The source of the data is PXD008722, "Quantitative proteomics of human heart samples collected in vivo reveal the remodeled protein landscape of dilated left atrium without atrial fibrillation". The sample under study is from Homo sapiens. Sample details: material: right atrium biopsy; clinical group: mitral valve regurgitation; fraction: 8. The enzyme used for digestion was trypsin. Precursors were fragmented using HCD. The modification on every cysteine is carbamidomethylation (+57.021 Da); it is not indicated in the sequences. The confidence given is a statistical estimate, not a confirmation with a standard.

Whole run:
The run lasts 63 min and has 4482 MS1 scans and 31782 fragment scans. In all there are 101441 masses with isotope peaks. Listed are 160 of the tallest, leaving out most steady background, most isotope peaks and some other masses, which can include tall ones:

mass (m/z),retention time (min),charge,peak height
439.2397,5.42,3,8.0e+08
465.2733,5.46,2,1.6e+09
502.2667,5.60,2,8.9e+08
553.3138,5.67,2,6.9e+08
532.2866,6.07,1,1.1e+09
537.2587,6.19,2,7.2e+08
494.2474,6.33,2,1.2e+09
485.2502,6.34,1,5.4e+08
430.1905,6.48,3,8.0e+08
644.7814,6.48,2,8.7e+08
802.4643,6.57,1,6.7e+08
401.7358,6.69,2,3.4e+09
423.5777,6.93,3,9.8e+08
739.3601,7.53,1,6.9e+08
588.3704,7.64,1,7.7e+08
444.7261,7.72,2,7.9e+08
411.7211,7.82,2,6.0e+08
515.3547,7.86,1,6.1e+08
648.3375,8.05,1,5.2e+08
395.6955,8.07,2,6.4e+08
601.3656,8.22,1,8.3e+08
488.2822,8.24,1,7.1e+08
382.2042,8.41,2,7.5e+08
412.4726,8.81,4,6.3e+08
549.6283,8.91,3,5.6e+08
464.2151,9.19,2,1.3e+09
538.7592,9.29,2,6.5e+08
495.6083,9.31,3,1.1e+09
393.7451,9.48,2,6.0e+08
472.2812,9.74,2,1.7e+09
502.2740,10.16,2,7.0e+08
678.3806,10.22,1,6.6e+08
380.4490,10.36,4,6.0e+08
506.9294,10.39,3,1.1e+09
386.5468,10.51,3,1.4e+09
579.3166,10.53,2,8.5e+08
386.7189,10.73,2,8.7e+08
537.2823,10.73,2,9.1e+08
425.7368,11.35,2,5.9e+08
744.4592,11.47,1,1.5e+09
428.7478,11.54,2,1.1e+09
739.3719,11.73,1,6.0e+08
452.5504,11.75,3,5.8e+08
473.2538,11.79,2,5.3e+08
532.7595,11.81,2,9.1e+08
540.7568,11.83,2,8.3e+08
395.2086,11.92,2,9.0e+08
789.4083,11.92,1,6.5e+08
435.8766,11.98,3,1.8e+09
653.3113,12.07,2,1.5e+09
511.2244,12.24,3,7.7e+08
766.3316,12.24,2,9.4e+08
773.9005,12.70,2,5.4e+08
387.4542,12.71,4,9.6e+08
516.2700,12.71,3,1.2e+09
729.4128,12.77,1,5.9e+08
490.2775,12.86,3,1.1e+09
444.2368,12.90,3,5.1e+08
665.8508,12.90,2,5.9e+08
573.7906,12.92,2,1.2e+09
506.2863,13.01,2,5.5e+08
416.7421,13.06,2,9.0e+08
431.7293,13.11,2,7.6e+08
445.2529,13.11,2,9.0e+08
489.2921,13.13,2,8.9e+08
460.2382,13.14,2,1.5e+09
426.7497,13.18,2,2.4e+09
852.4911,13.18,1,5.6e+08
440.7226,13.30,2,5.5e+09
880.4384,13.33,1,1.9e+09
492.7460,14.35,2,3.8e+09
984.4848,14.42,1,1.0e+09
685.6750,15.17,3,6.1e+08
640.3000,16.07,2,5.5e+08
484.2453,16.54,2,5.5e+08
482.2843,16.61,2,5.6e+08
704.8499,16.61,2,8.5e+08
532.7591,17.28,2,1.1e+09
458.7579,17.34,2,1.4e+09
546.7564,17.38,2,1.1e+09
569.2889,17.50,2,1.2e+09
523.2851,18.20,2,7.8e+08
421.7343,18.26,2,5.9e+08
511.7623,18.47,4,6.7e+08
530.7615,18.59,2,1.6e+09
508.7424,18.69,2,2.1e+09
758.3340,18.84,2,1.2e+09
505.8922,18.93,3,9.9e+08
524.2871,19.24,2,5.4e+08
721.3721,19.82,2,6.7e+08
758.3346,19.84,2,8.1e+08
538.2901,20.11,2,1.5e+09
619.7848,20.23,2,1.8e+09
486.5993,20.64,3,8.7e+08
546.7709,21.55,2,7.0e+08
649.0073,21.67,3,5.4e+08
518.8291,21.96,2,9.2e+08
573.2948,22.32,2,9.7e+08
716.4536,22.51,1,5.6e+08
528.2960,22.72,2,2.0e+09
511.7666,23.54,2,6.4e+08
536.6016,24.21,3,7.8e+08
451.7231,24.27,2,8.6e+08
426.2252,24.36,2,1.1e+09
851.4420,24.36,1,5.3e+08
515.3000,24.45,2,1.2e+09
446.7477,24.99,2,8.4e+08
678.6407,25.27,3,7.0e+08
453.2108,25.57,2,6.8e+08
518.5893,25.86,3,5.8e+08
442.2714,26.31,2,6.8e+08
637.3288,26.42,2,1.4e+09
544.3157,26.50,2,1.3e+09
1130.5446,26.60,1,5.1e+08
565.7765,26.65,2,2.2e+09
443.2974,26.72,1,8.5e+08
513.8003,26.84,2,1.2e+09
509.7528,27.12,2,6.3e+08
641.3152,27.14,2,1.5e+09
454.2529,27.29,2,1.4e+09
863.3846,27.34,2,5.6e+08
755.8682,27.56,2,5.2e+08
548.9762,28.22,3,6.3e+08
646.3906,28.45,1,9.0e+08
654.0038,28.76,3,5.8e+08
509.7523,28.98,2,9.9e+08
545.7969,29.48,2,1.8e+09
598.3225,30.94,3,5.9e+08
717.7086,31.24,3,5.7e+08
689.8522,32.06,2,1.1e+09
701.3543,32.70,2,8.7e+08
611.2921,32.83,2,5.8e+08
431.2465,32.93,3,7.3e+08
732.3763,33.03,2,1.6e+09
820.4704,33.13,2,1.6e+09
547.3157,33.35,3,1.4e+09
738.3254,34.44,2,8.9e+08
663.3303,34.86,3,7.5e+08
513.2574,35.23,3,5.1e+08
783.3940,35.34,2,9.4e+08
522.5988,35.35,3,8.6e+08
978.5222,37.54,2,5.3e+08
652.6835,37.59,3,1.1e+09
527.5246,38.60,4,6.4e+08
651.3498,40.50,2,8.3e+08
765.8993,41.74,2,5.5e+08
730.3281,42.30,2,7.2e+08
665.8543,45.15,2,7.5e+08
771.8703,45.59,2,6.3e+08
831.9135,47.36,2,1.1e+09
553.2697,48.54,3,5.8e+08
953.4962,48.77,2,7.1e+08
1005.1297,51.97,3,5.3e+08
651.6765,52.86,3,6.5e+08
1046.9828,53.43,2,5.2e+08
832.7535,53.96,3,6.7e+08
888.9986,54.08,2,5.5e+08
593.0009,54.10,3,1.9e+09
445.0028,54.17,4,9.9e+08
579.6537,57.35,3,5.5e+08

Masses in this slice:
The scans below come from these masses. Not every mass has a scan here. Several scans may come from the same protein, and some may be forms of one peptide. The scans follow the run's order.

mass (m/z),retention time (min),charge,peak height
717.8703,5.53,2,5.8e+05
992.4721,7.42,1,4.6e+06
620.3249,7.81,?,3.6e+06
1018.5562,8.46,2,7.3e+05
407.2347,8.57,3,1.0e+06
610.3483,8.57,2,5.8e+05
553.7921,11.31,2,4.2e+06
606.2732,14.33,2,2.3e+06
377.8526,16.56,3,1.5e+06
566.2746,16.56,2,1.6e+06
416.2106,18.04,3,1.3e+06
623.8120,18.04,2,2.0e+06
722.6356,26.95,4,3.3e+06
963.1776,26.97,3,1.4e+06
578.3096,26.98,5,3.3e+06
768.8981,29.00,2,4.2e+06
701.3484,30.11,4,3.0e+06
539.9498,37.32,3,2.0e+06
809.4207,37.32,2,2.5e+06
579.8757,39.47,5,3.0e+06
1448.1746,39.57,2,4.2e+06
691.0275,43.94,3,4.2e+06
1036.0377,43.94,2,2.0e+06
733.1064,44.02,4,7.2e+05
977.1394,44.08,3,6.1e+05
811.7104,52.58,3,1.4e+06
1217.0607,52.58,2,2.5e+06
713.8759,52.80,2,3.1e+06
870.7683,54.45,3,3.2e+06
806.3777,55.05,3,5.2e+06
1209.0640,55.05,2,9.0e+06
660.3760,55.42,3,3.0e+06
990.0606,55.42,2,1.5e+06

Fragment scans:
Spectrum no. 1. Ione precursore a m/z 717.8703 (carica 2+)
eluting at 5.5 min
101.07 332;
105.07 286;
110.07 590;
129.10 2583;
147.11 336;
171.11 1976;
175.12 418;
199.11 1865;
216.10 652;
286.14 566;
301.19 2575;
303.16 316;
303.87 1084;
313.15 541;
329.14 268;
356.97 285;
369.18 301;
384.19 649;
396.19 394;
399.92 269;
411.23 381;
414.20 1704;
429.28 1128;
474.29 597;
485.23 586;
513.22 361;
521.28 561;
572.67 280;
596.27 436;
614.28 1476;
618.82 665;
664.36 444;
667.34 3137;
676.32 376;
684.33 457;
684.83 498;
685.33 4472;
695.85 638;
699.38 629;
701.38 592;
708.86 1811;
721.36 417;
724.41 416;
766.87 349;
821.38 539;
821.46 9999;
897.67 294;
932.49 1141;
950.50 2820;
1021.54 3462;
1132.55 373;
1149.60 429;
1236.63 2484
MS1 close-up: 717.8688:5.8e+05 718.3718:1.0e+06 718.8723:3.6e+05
Top hit: TPSQAEPASHKGPK
Certainty: confident
Could also be: n/a
Peak labels:
101.07: imm. Q
110.07: imm. H
129.10: y1-H2O
147.11: y1
171.11: a2
199.11: b2
216.10: int. SQ
286.14: b3
301.19: y3
313.15: int. PSQ
329.14: int. QAE
369.18: int. AEPA
384.19: int. PSQA
396.19: b4-H2O
411.23: y8++
414.20: b4
429.28: y4
485.23: b5
513.22: int. PSQAE
521.28: int. PASHK
596.27: b6-H2O
614.28: b6
618.82: y12++
667.34: y13++
708.86: p-H2O++
724.41: y7
821.46: y8
932.49: y9-H2O
950.50: y9
1021.54: y10
1149.60: y11
1236.63: y12

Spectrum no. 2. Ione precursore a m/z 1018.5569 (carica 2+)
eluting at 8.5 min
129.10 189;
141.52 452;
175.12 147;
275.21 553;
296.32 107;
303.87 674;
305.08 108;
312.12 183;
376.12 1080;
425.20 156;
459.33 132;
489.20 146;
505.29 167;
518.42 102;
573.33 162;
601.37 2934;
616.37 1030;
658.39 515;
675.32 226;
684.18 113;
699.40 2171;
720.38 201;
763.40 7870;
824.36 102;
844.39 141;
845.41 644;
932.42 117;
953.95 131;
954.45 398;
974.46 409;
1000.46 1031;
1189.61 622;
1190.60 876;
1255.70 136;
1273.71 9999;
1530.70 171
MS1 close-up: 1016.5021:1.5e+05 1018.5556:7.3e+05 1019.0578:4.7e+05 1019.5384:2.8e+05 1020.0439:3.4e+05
Top hit: none found

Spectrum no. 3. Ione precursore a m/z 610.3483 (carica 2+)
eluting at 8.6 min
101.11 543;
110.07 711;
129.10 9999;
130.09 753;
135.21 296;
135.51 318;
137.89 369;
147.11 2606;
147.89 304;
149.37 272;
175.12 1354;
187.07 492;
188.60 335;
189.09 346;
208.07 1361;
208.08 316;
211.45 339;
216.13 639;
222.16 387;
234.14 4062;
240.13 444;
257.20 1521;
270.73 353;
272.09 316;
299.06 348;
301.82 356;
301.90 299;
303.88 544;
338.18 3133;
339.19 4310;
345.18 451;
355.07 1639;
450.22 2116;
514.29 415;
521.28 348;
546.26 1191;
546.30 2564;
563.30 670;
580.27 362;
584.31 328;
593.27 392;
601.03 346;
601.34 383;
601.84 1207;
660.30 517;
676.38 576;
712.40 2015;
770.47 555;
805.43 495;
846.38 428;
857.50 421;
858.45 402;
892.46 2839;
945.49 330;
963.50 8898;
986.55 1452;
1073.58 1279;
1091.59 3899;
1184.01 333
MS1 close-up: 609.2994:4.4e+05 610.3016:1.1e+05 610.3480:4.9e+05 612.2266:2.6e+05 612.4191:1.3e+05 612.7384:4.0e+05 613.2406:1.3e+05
Top hit: KKASELISESK
Certainty: confident
Could also be: n/a
Peak labels:
101.11: a1
129.10: y1-H2O
130.09: y1-NH3
147.11: y1
216.13: y2-H2O
234.14: y2
257.20: b2
345.18: y3-H2O
450.22: y4
546.30: y10++
563.30: y5
601.34: p-H2O++
601.84: p-NH3++
676.38: y6
770.47: b7
805.43: y7
857.50: b8
892.46: y8
945.49: y9-H2O
963.50: y9
986.55: b9
1073.58: b10
1091.59: y10

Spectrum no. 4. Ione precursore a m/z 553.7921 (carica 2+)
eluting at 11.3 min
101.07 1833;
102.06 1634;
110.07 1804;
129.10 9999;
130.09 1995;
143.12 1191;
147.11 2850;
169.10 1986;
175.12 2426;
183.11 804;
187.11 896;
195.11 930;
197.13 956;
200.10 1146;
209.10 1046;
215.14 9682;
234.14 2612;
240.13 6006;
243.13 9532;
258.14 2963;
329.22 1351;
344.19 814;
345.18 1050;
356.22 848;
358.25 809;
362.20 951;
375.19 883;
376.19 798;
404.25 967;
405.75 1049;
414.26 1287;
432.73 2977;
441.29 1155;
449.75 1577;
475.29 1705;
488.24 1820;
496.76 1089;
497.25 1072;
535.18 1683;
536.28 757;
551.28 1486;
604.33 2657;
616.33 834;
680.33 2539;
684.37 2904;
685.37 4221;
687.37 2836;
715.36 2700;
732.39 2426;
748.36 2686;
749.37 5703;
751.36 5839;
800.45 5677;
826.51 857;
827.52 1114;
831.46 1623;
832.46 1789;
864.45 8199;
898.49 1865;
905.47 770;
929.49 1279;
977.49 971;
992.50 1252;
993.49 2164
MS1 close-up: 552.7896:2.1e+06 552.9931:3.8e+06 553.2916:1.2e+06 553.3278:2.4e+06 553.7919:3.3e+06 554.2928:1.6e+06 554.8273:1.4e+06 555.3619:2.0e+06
Top hit: LELAEM(ox)KEK
Certainty: confident
Could also be: n/a
Peak labels:
102.06: imm. E
129.10: y1-H2O
130.09: y1-NH3
147.11: y1
215.14: a2
243.13: b2
258.14: y2-H2O
356.22: b3
376.19: y6++
404.25: y3
432.73: y7++
488.24: y8-H2O++
497.25: y8++
551.28: y4
616.33: y5-CH4SO
680.33: y5
687.37: y6-CH4SO
751.36: y6
800.45: y7-CH4SO
864.45: y7
929.49: y8-CH4SO
993.49: y8

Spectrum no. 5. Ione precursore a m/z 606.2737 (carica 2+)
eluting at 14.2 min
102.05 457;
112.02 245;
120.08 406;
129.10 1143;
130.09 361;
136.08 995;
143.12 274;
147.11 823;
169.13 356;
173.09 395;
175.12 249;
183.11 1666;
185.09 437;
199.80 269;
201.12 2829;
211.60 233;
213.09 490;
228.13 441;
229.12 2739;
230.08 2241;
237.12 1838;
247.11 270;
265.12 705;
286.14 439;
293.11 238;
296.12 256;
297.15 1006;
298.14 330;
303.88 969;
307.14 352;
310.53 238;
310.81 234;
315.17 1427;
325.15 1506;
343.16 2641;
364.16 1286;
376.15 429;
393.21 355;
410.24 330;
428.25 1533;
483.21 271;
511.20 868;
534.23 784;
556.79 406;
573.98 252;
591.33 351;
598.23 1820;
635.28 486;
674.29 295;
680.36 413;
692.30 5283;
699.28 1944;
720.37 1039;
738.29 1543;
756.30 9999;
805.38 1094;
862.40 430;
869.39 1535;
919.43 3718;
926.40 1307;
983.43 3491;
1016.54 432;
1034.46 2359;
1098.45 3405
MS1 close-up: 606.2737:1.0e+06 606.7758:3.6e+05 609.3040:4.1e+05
Top hit: LN(deam)GGLGTSM(ox)GCK
Certainty: confident
Could also be: n/a
Peak labels:
129.10: y1-H2O
130.09: y1-NH3
147.11: y1
201.12: a2
228.13: int. GGL
229.12: b2
230.08: int. N(deam)GG
286.14: b3
307.14: y2
315.17: a4
325.15: b4-H2O
343.16: b4
364.16: y3
483.21: y10-H2O++
511.20: y4
534.23: y5-CH4SO
598.23: y5
635.28: y6-CH4SO
692.30: y7-CH4SO
699.28: y6
738.29: y7-H2O
756.30: y7
805.38: y8-CH4SO
862.40: y9-CH4SO
869.39: y8
919.43: y10-CH4SO
926.40: y9
983.43: y10
1034.46: y11-CH4SO
1098.45: y11

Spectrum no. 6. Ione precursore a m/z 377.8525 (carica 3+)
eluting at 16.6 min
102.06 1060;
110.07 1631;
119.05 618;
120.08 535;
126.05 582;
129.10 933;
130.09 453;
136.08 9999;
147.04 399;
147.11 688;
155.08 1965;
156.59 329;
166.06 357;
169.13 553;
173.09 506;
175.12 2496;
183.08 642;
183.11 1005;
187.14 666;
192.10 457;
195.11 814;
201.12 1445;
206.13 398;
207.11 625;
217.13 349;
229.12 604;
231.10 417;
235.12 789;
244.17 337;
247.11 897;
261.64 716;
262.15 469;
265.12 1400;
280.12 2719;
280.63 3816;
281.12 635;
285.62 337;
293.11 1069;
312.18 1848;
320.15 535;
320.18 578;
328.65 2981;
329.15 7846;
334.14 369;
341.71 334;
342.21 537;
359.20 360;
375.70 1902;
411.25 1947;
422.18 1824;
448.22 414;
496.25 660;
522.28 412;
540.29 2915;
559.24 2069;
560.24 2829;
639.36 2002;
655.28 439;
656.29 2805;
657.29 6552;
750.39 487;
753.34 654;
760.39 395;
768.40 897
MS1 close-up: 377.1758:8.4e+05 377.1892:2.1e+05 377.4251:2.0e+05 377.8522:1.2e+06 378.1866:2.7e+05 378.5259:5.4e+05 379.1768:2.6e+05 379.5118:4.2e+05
Top hit: EAYEVEVHR
Certainty: confident
Could also be: n/a
Peak labels:
102.06: a1
110.07: imm. H
136.08: imm. Y
156.59: y2++
173.09: a2
175.12: y1
183.08: b2-H2O
206.13: y3++
261.64: y4-H2O++
312.18: y2
320.18: y5++
375.70: y6-H2O++
411.25: y3
522.28: y4-H2O
540.29: y4
639.36: y5
750.39: y6-H2O
768.40: y6

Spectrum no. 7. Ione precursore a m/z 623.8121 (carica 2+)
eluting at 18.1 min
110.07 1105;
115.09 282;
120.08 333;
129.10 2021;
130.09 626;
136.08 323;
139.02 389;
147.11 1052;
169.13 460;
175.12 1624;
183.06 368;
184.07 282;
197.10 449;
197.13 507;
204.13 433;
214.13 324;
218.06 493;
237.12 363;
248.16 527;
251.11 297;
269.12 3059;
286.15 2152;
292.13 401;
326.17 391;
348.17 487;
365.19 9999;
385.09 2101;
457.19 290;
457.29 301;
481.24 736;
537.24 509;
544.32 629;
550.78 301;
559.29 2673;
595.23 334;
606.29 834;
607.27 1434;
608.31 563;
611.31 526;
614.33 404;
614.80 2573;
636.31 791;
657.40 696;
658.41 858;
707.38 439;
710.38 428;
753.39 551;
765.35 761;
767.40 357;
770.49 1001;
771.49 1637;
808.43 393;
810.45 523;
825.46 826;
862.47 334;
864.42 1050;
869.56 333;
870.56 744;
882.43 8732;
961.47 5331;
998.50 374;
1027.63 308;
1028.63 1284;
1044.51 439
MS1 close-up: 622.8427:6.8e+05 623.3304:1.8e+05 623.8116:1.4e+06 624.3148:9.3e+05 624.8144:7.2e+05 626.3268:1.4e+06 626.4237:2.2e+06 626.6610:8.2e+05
Top hit: ERPVEVGDW(kyn)R
Certainty: probable
Could also be: n/a
Peak labels:
169.13: int. PV-CO
175.12: y1
197.13: int. PV
269.12: b2-NH3
286.15: b2
326.17: int. PVE
348.17: y2-NH3
365.19: y2
481.24: y8++
537.24: y4
550.78: y9-NH3++
559.29: y9++
611.31: b5
614.80: p-H2O++
636.31: y5
710.38: b6
765.35: y6
864.42: y7
882.43: b8
961.47: y8

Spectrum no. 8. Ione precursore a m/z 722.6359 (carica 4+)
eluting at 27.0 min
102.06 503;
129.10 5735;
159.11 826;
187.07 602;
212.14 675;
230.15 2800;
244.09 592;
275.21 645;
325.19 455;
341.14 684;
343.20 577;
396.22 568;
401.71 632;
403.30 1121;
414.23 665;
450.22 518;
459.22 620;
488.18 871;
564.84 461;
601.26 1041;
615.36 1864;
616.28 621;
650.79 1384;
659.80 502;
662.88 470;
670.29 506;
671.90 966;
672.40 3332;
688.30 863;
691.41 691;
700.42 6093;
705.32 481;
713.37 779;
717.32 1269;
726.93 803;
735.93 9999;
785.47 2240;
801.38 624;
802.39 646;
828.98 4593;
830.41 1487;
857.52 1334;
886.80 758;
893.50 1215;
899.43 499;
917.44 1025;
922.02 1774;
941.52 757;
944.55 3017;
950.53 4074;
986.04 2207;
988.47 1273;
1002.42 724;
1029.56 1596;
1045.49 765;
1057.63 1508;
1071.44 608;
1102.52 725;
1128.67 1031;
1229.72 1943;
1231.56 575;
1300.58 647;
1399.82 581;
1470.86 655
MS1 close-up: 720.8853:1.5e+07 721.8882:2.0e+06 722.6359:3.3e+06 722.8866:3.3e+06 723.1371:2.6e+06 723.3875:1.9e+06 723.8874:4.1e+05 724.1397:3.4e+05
Top hit: TKPQDM(ox)ISAGGESVAGITAISGKPGDKKK
Certainty: confident
Could also be: n/a
Peak labels:
102.06: imm. E
129.10: y1-H2O
187.07: int. GE
212.14: b2-H2O
230.15: b2
244.09: int. QD
275.21: y2
341.14: int. PQD
343.20: int. AGIT
403.30: y3
450.22: b8-H2O++
459.22: b8++
488.18: int. PQDM(ox)
564.84: y11++
601.26: int. PQDM(ox)I
615.36: y12++
616.28: b12++
650.79: b13-H2O++
659.80: b13++
671.90: y13++
672.40: y6
688.30: int. PQDM(ox)IS
691.41: y14-H2O++
700.42: y14++
717.32: b6
726.93: y15-H2O++
735.93: y15++
785.47: y16++
828.98: y17++
830.41: b7
857.52: y8
886.80: y27+++
893.50: y18++
899.43: b8-H2O
917.44: b8
922.02: y19++
941.52: y20-H2O++
944.55: y9
950.53: y20++
986.04: y21++
988.47: b9
1029.56: y22++
1045.49: b10
1057.63: y10
1102.52: b11
1128.67: y11
1229.72: y12
1231.56: b12
1300.58: b13-H2O
1399.82: y14
1470.86: y15

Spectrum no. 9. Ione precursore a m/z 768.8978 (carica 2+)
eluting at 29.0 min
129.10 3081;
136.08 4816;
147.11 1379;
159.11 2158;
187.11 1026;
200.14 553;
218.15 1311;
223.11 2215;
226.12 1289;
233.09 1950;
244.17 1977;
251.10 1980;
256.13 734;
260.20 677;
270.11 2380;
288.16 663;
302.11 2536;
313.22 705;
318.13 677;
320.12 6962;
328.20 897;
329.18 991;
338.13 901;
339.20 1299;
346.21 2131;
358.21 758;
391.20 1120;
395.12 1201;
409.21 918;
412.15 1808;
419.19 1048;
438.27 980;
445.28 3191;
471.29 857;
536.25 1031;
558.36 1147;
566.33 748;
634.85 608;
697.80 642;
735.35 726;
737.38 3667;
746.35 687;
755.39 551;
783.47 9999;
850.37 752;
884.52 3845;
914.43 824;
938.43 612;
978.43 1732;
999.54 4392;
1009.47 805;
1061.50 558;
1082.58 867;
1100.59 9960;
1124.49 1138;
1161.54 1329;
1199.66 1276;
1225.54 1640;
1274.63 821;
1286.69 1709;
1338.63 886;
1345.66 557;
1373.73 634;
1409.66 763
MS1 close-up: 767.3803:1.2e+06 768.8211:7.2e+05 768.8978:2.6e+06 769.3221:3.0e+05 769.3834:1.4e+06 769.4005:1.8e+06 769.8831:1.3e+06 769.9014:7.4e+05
Top hit: YSSVTDTPQIVQAK
Certainty: confident
Could also be: n/a
Peak labels:
129.10: y1-H2O
136.08: imm. Y
147.11: y1
159.11: int. SV-CO
187.11: int. SV
218.15: y2
223.11: a2
226.12: int. PQ
233.09: b2-H2O
251.10: b2
288.16: int. SVT
318.13: int. TDT
320.12: b3-H2O
328.20: y3-H2O
329.18: y3-NH3
338.13: b3
339.20: int. PQI
346.21: y3
419.19: b4-H2O
438.27: int. PQIV
445.28: y4
558.36: y5
566.33: int. PQIVQ
634.85: y12-H2O++
783.47: y7
884.52: y8
999.54: y9
1082.58: y10-H2O
1100.59: y10
1199.66: y11
1286.69: y12
1373.73: y13
Apparently also in the isolation window: KAITDAAMM(ox)AEELK, 2+, precursor 769.38. Ions: b2 200.14, y2 260.20, b3 313.22, y8 938.43, y9 1009.47, y10 1124.49, y11 1225.54, y12 1338.63, y13 1409.66

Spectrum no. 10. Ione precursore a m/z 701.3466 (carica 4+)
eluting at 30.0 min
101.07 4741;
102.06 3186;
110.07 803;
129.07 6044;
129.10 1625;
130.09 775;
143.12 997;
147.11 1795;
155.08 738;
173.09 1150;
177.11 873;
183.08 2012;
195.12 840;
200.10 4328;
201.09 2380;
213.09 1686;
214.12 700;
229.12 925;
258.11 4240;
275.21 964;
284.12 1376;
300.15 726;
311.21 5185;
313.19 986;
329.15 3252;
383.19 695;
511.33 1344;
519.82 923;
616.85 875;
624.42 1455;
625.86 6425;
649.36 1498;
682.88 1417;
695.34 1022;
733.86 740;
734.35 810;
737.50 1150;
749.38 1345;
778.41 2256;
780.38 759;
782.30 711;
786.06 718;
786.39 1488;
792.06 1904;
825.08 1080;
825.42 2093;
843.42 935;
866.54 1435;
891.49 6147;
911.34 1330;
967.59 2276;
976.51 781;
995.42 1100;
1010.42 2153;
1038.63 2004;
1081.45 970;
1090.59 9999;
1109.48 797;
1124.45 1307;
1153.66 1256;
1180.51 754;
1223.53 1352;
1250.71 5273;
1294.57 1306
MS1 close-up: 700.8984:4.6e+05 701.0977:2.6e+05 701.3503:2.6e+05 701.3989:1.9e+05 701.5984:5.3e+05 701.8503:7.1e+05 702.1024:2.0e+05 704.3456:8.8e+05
Top hit: GAEAVEAGDHQSGEVNPDATEILHVKK picked at isotope +1
Certainty: probable
Could also be: GAEAVEAGDHQ(deam)SGEVNPDATEILHVKK [unlikely]
The 1 Da shift has two readings: isotope or deamidation.
Peak labels for the first candidate:
101.07: a2
102.06: imm. E
110.07: imm. H
129.07: b2
129.10: y1-H2O
130.09: y1-NH3
147.11: y1
155.08: int. AT-H2O
173.09: int. AT
183.08: int. AE-H2O
201.09: int. AE
213.09: int. PD
214.12: int. VN
229.12: int. VE
258.11: b3
275.21: y2
284.12: int. PDA
300.15: int. EAV
329.15: b4
511.33: y4
519.82: y9++
616.85: y11-H2O++
624.42: y5
625.86: y11++
682.88: y12++
737.50: y6
792.06: y22+++
825.08: y23+++
825.42: y23+++ isotope
866.54: y7
967.59: y8
1038.63: y9
1153.66: y10
1250.71: y11

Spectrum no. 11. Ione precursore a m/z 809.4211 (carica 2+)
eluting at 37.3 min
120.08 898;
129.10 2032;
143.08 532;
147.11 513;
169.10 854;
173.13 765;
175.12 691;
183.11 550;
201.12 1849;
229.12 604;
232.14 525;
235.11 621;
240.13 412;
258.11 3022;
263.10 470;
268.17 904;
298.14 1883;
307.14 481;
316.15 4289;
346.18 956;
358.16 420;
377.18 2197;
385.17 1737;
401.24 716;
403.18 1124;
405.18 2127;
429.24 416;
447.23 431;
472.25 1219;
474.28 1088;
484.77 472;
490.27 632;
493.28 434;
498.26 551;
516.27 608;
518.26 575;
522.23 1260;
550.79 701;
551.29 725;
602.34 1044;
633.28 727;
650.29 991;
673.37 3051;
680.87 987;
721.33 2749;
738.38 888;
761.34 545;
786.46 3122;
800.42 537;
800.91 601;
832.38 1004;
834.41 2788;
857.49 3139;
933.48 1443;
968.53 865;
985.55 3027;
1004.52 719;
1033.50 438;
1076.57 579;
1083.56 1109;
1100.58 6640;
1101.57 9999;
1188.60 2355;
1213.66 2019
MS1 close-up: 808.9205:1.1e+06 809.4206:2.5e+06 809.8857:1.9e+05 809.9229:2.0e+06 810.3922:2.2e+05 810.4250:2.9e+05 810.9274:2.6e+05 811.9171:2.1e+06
Top hit: AADFIDQALAQKNGR
Certainty: confident
Could also be: n/a
Peak labels:
120.08: imm. F
143.08: b2
175.12: y1
201.12: int. ID-CO
229.12: int. ID
232.14: y2
235.11: int. DF-CO
258.11: b3
263.10: int. DF
346.18: y3
377.18: a4
405.18: b4
447.23: int. ADFI
474.28: y4
484.77: y9-NH3++
490.27: a5
493.28: y9++
518.26: b5
550.79: y10++
551.29: y10++ isotope
602.34: y5
673.37: y6
680.87: y12++
738.38: y13++
761.34: b7
786.46: y7
832.38: b8
857.49: y8
968.53: y9-NH3
985.55: y9
1083.56: y10-NH3
1100.58: y10
1213.66: y11

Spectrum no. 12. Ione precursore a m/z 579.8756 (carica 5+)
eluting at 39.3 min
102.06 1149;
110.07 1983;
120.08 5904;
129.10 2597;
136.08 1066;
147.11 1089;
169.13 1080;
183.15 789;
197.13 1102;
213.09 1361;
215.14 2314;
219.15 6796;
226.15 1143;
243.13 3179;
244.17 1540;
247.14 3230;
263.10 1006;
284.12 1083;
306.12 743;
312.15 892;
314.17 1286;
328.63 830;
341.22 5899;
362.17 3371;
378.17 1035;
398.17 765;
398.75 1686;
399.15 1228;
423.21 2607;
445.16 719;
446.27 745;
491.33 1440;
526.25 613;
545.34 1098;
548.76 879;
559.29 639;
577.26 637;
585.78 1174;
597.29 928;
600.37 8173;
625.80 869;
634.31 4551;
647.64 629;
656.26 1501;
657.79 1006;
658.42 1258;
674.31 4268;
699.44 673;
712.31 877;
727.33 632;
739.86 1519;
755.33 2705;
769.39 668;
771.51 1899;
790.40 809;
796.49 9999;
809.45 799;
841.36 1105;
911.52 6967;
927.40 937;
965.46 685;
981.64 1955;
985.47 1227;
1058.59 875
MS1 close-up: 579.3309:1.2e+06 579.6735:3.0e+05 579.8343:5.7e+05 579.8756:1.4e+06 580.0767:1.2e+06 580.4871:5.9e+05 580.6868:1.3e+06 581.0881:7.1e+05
Top hit: LEAPDADELPKGEFDPGQDTYQHPPK picked at isotope +1
Certainty: confident
Could also be: n/a
Peak labels:
102.06: imm. E
110.07: imm. H
120.08: imm. F
129.10: y1-H2O
136.08: imm. Y
147.11: y1
215.14: a2
226.15: y2-H2O
243.13: b2
244.17: y2
284.12: int. APD
314.17: b3
341.22: y3
398.17: int. DPGQ
399.15: int. PDAD
423.21: y11+++
526.25: b5
548.76: y9-NH3++
559.29: int. PKGEF
577.26: y10-NH3++
585.78: y10++
597.29: b6
625.80: y11-NH3++
634.31: y11++
647.64: y17+++
674.31: int. PKGEFD
712.31: b7
769.39: y6
841.36: b8
985.47: y8

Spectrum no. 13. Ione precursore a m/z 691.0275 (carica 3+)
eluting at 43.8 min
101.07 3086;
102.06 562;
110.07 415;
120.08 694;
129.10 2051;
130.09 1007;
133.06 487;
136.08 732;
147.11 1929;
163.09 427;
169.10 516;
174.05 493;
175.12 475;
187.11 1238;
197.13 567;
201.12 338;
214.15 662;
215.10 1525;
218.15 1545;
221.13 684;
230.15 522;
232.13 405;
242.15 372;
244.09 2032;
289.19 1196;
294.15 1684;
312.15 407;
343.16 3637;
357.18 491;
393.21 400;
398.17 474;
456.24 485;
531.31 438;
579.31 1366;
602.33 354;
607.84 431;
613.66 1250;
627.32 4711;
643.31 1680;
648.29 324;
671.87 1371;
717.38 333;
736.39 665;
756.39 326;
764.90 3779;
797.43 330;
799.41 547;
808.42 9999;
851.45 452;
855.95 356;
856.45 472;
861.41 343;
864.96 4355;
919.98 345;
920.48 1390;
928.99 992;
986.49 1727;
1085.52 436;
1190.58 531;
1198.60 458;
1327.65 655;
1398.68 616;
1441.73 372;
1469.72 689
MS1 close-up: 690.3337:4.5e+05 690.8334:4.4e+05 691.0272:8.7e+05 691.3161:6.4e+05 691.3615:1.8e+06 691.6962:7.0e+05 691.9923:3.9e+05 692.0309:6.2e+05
Top hit: VDQLSGEQEVLRGELEAAK
Certainty: confident
Could also be: n/a
Peak labels:
101.07: imm. Q
102.06: imm. E
129.10: y1-H2O
130.09: y1-NH3
147.11: y1
187.11: a2
201.12: y2-NH3
214.15: int. QL-CO
215.10: b2
218.15: y2
242.15: int. QL
244.09: int. DQ
289.19: y3
343.16: b3
357.18: int. DQL
456.24: b4
531.31: y5
607.84: y11++
671.87: y12++
717.38: y7
736.39: y13++
756.39: y14-NH3++
764.90: y14++
799.41: y15-H2O++
808.42: y15++
855.95: y16-H2O++
856.45: y8-NH3
864.96: y16++
919.98: y17-H2O++
920.48: y17-NH3++
928.99: y17++
986.49: y18++
1085.52: b10
1198.60: b11

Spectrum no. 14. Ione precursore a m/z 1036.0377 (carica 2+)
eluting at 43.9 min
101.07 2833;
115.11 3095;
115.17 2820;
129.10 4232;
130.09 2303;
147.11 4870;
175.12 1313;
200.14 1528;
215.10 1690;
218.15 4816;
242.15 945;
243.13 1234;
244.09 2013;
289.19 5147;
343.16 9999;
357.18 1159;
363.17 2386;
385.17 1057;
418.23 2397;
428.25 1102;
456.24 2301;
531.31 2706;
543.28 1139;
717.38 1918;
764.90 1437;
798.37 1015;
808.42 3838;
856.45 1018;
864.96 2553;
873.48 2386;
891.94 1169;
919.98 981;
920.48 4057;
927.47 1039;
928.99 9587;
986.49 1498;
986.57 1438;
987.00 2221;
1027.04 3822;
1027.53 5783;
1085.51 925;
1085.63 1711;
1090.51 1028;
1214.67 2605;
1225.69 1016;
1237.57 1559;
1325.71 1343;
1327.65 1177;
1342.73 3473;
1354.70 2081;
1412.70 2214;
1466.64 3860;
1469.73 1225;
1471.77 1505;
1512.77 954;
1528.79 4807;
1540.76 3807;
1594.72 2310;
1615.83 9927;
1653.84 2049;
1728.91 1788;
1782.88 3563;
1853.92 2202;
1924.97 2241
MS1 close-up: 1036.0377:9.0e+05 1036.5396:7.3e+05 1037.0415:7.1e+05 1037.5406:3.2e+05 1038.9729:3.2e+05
The same neutral mass as scan 13, at another charge and at about the same time. The peaks in common include that scan's y2, y3, y5, y7, y14++, y15++, y16++ and y17++.
Top hit: VDQLSGEQEVLRGELEAAK
Certainty: confident
Could also be: n/a
Peak labels:
101.07: imm. Q
129.10: y1-H2O
130.09: y1-NH3
147.11: y1
200.14: y2-H2O
215.10: b2
218.15: y2
242.15: int. QL
243.13: int. EL
244.09: int. DQ
289.19: y3
343.16: b3
357.18: int. DQL
418.23: y4
428.25: a4
456.24: b4
531.31: y5
543.28: b5
717.38: y7
764.90: y14++
808.42: y15++
856.45: y8-NH3
864.96: y16++
873.48: y8
891.94: b16++
919.98: y17-H2O++
920.48: y17-NH3++
927.47: b17++
928.99: y17++
986.57: y9
1027.04: p-H2O++
1027.53: p-NH3++
1085.51: b10
1085.63: y10
1214.67: y11
1325.71: y12-NH3
1342.73: y12
1354.70: b12
1471.77: y13
1512.77: a14
1528.79: y14
1540.76: b14
1615.83: y15
1653.84: b15
1728.91: y16
1782.88: b16
1853.92: b17
1924.97: b18

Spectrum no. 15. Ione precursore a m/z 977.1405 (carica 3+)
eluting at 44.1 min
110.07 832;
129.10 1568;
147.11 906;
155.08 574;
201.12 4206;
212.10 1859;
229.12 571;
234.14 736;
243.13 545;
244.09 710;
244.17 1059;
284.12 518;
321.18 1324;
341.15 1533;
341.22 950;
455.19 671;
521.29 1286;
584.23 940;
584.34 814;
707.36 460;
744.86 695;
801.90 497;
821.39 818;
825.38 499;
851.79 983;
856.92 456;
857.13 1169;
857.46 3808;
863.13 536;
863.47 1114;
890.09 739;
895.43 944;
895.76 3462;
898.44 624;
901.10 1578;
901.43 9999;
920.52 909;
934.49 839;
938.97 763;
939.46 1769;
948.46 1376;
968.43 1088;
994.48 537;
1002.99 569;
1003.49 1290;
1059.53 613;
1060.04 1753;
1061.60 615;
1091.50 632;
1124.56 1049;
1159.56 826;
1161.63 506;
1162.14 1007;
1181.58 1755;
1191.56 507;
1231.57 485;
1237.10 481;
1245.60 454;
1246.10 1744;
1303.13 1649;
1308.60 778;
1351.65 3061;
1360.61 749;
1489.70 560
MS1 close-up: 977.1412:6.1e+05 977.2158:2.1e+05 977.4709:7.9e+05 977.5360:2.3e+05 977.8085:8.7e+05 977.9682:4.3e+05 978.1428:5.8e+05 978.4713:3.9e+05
Top hit: DIPNENELQFQIKECHLNADTVSSK
Certainty: confident
Could also be: n/a
Peak labels:
110.07: imm. H
129.10: y1-H2O
147.11: y1
201.12: a2
229.12: b2
234.14: y2
321.18: y3
341.15: int. PNE
455.19: int. PNEN
521.29: y5
584.23: int. PNENE
707.36: y7
744.86: y13++
821.39: y8
856.92: y15-NH3++
901.10: y23+++
934.49: y9
938.97: y16++
994.48: y17-NH3++
1002.99: y17++
1003.49: y17++ isotope
1059.53: y18++
1231.57: y11
1245.60: y21++
1360.61: y12

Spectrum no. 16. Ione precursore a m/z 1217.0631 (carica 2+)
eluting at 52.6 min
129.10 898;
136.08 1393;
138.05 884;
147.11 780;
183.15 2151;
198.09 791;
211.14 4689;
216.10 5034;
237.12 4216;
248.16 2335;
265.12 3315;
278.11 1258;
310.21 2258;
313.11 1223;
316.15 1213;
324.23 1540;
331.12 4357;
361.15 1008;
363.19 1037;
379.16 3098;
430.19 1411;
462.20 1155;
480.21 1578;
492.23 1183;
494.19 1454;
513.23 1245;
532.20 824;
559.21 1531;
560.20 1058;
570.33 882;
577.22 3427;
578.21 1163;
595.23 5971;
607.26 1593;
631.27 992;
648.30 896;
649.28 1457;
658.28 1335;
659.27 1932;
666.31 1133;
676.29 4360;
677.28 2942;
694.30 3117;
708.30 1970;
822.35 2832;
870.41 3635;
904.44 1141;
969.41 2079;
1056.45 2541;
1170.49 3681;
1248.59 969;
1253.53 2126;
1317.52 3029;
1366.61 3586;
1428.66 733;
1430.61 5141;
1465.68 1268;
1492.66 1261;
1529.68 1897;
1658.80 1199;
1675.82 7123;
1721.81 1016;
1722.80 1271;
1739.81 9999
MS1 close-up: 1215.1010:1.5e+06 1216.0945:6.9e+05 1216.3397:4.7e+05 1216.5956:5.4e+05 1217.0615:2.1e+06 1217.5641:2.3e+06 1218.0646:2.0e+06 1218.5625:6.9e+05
Top hit: TYNTDVPLVLM(ox)NSFNTDEDTK
Certainty: confident
Could also be: n/a
Peak labels:
129.10: y1-H2O
136.08: imm. Y
147.11: y1
183.15: int. PL-CO
198.09: int. NT-H2O
211.14: int. PL
216.10: int. NT
237.12: a2
248.16: y2
265.12: b2
278.11: int. YN
310.21: int. VPL
313.11: int. NTD-H2O
316.15: int. TDV
331.12: int. NTD
361.15: b3-H2O
363.19: y3
379.16: b3
430.19: int. NTDV
462.20: b4-H2O
480.21: b4
492.23: y4
494.19: int. YNTD
570.33: int. PLVLM(ox)
577.22: b5-H2O
578.21: b5-NH3
595.23: b5
607.26: y5
659.27: y11++
666.31: a6
676.29: b6-H2O
677.28: b6-NH3
694.30: b6
708.30: y6
822.35: y7
870.41: y15++
904.44: b8
969.41: y8
1056.45: y9
1170.49: y10
1253.53: y11-CH4SO
1317.52: y11
1366.61: y12-CH4SO
1430.61: y12
1465.68: y13-CH4SO
1529.68: y13
1675.82: y15-CH4SO
1721.81: y15-H2O
1722.80: y15-NH3
1739.81: y15

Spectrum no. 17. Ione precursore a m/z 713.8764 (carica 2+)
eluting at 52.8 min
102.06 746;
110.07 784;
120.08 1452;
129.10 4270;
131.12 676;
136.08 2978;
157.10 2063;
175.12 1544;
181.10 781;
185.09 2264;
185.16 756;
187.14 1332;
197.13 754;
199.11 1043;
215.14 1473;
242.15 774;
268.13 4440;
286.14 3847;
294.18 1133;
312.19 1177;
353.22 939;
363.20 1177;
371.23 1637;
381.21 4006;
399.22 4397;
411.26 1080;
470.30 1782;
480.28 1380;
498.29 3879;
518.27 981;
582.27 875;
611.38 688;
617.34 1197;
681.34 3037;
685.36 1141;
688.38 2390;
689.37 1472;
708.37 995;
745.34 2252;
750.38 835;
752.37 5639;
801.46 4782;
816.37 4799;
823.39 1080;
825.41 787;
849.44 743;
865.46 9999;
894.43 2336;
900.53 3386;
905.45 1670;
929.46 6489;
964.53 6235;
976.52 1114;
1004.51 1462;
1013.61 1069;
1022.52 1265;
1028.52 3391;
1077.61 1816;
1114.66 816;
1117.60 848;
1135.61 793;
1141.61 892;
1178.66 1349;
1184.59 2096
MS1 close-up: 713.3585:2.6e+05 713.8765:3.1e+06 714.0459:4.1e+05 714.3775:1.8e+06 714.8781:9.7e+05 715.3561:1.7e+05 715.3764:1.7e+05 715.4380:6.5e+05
Top hit: SPTLVIAYLM(ox)M(ox)R
Certainty: confident
Could also be: n/a
Peak labels:
136.08: imm. Y
157.10: a2
175.12: y1
185.09: b2
268.13: b3-H2O
286.14: b3
294.18: int. PTL-H2O
312.19: int. PTL
371.23: a4
381.21: b4-H2O
399.22: b4
411.26: int. PTLV
470.30: a5
480.28: b5-H2O
498.29: b5
518.27: y4-CH4SO
582.27: y4
611.38: b6
681.34: y5-CH4SO
745.34: y5
752.37: y6-CH4SO
816.37: y6
865.46: y7-CH4SO
929.46: y7
964.53: y8-CH4SO
1028.52: y8
1077.61: y9-CH4SO
1141.61: y9
1178.66: y10-CH4SO

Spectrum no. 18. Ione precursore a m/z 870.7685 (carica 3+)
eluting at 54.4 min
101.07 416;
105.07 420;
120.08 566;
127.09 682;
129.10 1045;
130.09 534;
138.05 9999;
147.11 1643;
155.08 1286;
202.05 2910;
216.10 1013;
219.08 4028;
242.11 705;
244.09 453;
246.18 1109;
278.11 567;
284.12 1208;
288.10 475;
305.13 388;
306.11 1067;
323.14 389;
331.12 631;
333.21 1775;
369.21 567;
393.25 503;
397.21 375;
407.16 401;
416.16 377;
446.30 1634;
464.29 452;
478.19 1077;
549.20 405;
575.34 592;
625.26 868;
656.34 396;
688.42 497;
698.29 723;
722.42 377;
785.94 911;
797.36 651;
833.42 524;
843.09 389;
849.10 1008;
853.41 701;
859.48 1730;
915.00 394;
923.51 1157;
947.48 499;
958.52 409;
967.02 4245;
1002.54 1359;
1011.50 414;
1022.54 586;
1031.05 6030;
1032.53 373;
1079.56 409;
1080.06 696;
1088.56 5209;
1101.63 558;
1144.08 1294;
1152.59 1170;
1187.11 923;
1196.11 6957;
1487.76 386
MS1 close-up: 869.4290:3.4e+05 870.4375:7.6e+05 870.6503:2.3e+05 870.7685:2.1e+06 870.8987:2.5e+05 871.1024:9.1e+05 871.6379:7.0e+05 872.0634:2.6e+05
Top hit: AM(ox)SQDGASQFQEVIRQELELSVK picked at isotope +1
Certainty: confident
Could also be: n/a
Peak labels:
101.07: imm. Q
120.08: imm. F
129.10: y1-H2O
130.09: y1-NH3
147.11: y1
155.08: b2-CH4SO
216.10: int. SQ
219.08: b2
242.11: b3-CH4SO
244.09: int. QD
246.18: y2
278.11: a3
288.10: b3-H2O
306.11: b3
331.12: int. SQD
333.21: y3
416.16: b4-H2O
446.30: y4
549.20: b5
575.34: y5
688.42: y6
785.94: y13++
849.10: p-CH4SO+++
859.48: y14++
915.00: y15-NH3++
923.51: y15++
967.02: y16++
1002.54: y17++
1022.54: y18-NH3++
1031.05: y18++
1079.56: y19-H2O++
1080.06: y19-H2O++ isotope
1088.56: y19++
1101.63: y9
1144.08: y20-NH3++
1152.59: y20++
1187.11: y21-H2O++
1196.11: y21++

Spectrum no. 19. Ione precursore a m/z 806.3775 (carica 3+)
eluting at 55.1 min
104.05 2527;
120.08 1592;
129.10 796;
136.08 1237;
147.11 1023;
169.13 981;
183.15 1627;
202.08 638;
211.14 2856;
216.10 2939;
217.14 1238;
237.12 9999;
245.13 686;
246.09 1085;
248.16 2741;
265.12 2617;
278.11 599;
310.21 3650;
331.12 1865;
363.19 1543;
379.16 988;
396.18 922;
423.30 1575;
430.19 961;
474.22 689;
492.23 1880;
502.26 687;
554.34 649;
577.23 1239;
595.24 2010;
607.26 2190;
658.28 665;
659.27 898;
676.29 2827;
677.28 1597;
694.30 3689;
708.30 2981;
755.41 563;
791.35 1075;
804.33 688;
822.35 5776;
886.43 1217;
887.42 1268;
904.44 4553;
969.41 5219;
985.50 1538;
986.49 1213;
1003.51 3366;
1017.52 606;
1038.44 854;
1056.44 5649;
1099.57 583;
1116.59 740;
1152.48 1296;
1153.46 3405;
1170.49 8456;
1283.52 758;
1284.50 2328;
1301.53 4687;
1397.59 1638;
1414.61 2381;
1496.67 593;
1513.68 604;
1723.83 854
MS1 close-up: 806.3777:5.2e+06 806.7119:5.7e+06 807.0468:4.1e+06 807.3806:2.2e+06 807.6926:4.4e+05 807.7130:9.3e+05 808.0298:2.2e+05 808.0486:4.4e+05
Compared with scan 16, this peptide measures about 16.00 Da lighter. Recurring here: scan 16's y3, y4, y5, y6, y7, y8, y9 and y10. Moved by the same mass: that scan's y11 to 1301.53, y12 to 1414.61, y13 to 1513.68, y15 to 1723.83.
Top hit: TYNTDVPLVLMNSFNTDEDTK
Certainty: confident
Could also be: n/a
Peak labels:
104.05: imm. M
120.08: imm. F
129.10: y1-H2O
136.08: imm. Y
147.11: y1
183.15: int. PL-CO
202.08: int. NS
211.14: int. PL
216.10: int. NT
217.14: int. LM-CO
237.12: a2
245.13: int. LM
246.09: int. MN
248.16: y2
265.12: b2
278.11: int. YN
310.21: int. VPL
331.12: int. NTD
363.19: y3
379.16: b3
423.30: int. PLVL
430.19: int. NTDV
474.22: y4-H2O
492.23: y4
554.34: int. PLVLM
577.23: b5-H2O
595.24: b5
607.26: y5
676.29: b6-H2O
677.28: b6-NH3
694.30: b6
708.30: y6
791.35: b7
804.33: y7-H2O
822.35: y7
886.43: b8-H2O
887.42: b8-NH3
904.44: b8
969.41: y8
985.50: b9-H2O
986.49: b9-NH3
1003.51: b9
1038.44: y9-H2O
1056.44: y9
1099.57: b10-NH3
1116.59: b10
1152.48: y10-H2O
1153.46: y10-NH3
1170.49: y10
1283.52: y11-H2O
1284.50: y11-NH3
1301.53: y11
1397.59: y12-NH3
1414.61: y12
1496.67: y13-NH3
1513.68: y13
1723.83: y15

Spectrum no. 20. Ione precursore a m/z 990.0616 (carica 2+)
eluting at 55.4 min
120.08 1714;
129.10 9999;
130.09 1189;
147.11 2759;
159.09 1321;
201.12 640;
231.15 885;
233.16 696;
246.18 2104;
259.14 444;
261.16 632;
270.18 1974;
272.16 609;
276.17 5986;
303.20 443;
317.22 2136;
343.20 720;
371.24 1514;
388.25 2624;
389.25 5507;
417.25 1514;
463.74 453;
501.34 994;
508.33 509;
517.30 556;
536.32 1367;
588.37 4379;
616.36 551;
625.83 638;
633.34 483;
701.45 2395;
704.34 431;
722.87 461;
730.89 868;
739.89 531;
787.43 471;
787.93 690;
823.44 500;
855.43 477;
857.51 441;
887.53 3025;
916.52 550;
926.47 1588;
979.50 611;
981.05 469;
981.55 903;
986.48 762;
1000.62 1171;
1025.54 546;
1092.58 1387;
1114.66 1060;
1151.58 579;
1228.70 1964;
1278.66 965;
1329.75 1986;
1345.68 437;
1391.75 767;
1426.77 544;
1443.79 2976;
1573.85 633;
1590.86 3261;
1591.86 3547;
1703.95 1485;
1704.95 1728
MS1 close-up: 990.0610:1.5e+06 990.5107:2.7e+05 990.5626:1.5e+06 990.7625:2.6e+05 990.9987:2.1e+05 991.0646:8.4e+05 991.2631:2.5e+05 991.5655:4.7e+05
Top hit: FKIFNTNNLWISLAAVK
Certainty: confident
Could also be: n/a
Peak labels:
120.08: imm. F
129.10: y1-H2O
130.09: y1-NH3
147.11: y1
159.09: imm. W
201.12: int. IS
233.16: int. IF-CO
246.18: y2
259.14: b2-NH3
261.16: int. IF
272.16: int. SLA
276.17: b2
317.22: y3
343.20: int. SLAA
371.24: b3-H2O
388.25: y4
389.25: b3
501.34: y5
508.33: a4
536.32: b4
588.37: y6
633.34: b5-NH3
701.45: y7
730.89: b12-H2O++
739.89: b12++
787.43: b13-H2O++
787.93: b13-NH3++
823.44: b14-NH3++
887.53: y8
916.52: y16++
979.50: b8
981.05: p-H2O++
981.55: p-NH3++
1000.62: y9
1092.58: b9
1114.66: y10
1228.70: y11
1278.66: b10
1329.75: y12
1391.75: b11
1426.77: y13-NH3
1443.79: y13
1573.85: b13-H2O
1590.86: y14
1591.86: b13
1703.95: y15
1704.95: y15 isotope

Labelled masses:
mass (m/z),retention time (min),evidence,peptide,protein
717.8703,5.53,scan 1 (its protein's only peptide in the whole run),TPSQAEPASHKGPK,ACACB (rests on one peptide)
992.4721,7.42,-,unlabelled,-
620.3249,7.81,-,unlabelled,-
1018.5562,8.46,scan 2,unlabelled,-
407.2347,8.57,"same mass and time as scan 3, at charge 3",KKASELISESK,NRAP
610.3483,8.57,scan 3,KKASELISESK,NRAP
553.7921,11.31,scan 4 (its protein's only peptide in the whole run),LELAEM(ox)KEK,MYCBP (rests on one peptide)
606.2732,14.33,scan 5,LN(deam)GGLGTSM(ox)GCK,UGP2
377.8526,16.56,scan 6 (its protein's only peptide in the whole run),EAYEVEVHR,POMGNT1 (rests on one peptide)
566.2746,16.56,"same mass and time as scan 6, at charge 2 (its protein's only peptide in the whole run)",EAYEVEVHR,POMGNT1 (rests on one peptide)
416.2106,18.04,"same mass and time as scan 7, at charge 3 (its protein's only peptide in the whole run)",ERPVEVGDW(kyn)R,TNNI1 (rests on one peptide)
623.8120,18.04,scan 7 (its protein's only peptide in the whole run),ERPVEVGDW(kyn)R,TNNI1 (rests on one peptide)
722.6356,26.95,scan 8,TKPQDM(ox)ISAGGESVAGITAISGKPGDKKK,CAST
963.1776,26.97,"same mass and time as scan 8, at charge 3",TKPQDM(ox)ISAGGESVAGITAISGKPGDKKK,CAST
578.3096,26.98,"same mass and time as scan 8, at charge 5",TKPQDM(ox)ISAGGESVAGITAISGKPGDKKK,CAST
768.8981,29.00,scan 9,YSSVTDTPQIVQAK,NRAP
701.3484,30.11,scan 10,GAEAVEAGDHQSGEVNPDATEILHVKK picked at isotope +1,NRAP
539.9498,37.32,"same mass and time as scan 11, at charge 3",AADFIDQALAQKNGR,DUSP3
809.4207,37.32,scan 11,AADFIDQALAQKNGR,DUSP3
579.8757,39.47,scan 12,LEAPDADELPKGEFDPGQDTYQHPPK picked at isotope +1,ACO2
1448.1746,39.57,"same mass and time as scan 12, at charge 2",LEAPDADELPKGEFDPGQDTYQHPPK picked at isotope +1,ACO2
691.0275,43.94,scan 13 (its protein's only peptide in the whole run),VDQLSGEQEVLRGELEAAK,MAPK8IP3 (rests on one peptide)
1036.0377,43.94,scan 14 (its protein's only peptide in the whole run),VDQLSGEQEVLRGELEAAK,MAPK8IP3 (rests on one peptide)
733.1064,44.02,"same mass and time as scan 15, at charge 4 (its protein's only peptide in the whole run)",DIPNENELQFQIKECHLNADTVSSK,AP2B1 (rests on one peptide)
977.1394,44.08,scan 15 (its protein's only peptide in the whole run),DIPNENELQFQIKECHLNADTVSSK,AP2B1 (rests on one peptide)
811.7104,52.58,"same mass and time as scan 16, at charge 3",TYNTDVPLVLM(ox)NSFNTDEDTK,UGP2
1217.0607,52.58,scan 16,TYNTDVPLVLM(ox)NSFNTDEDTK,UGP2
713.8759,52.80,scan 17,SPTLVIAYLM(ox)M(ox)R,DUSP3
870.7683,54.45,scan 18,AM(ox)SQDGASQFQEVIRQELELSVK picked at isotope +1,UGP2
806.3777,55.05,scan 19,TYNTDVPLVLMNSFNTDEDTK,UGP2
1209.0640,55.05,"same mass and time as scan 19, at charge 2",TYNTDVPLVLMNSFNTDEDTK,UGP2
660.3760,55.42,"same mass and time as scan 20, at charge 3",FKIFNTNNLWISLAAVK,UGP2
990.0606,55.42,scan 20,FKIFNTNNLWISLAAVK,UGP2

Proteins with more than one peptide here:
- Scans 3, 9 and 10: 3 peptides of Nebulin-related-anchoring protein (NRAP, Q86VF7). These scans cover residues 488-501, 1193-1203 and 1698-1724 of its 1730 residues.
- Scans 5, 16, 18, 19 and 20: 4 peptides of UTP--glucose-1-phosphate uridylyltransferase (UGP2, Q16851). These scans cover residues 11-33, 113-124, 152-172 and 324-340 of its 508 residues.
- Scans 11 and 17: 2 peptides of Dual specificity protein phosphatase 3 (DUSP3, P51452). These scans cover residues 105-119 and 131-142 of its 185 residues.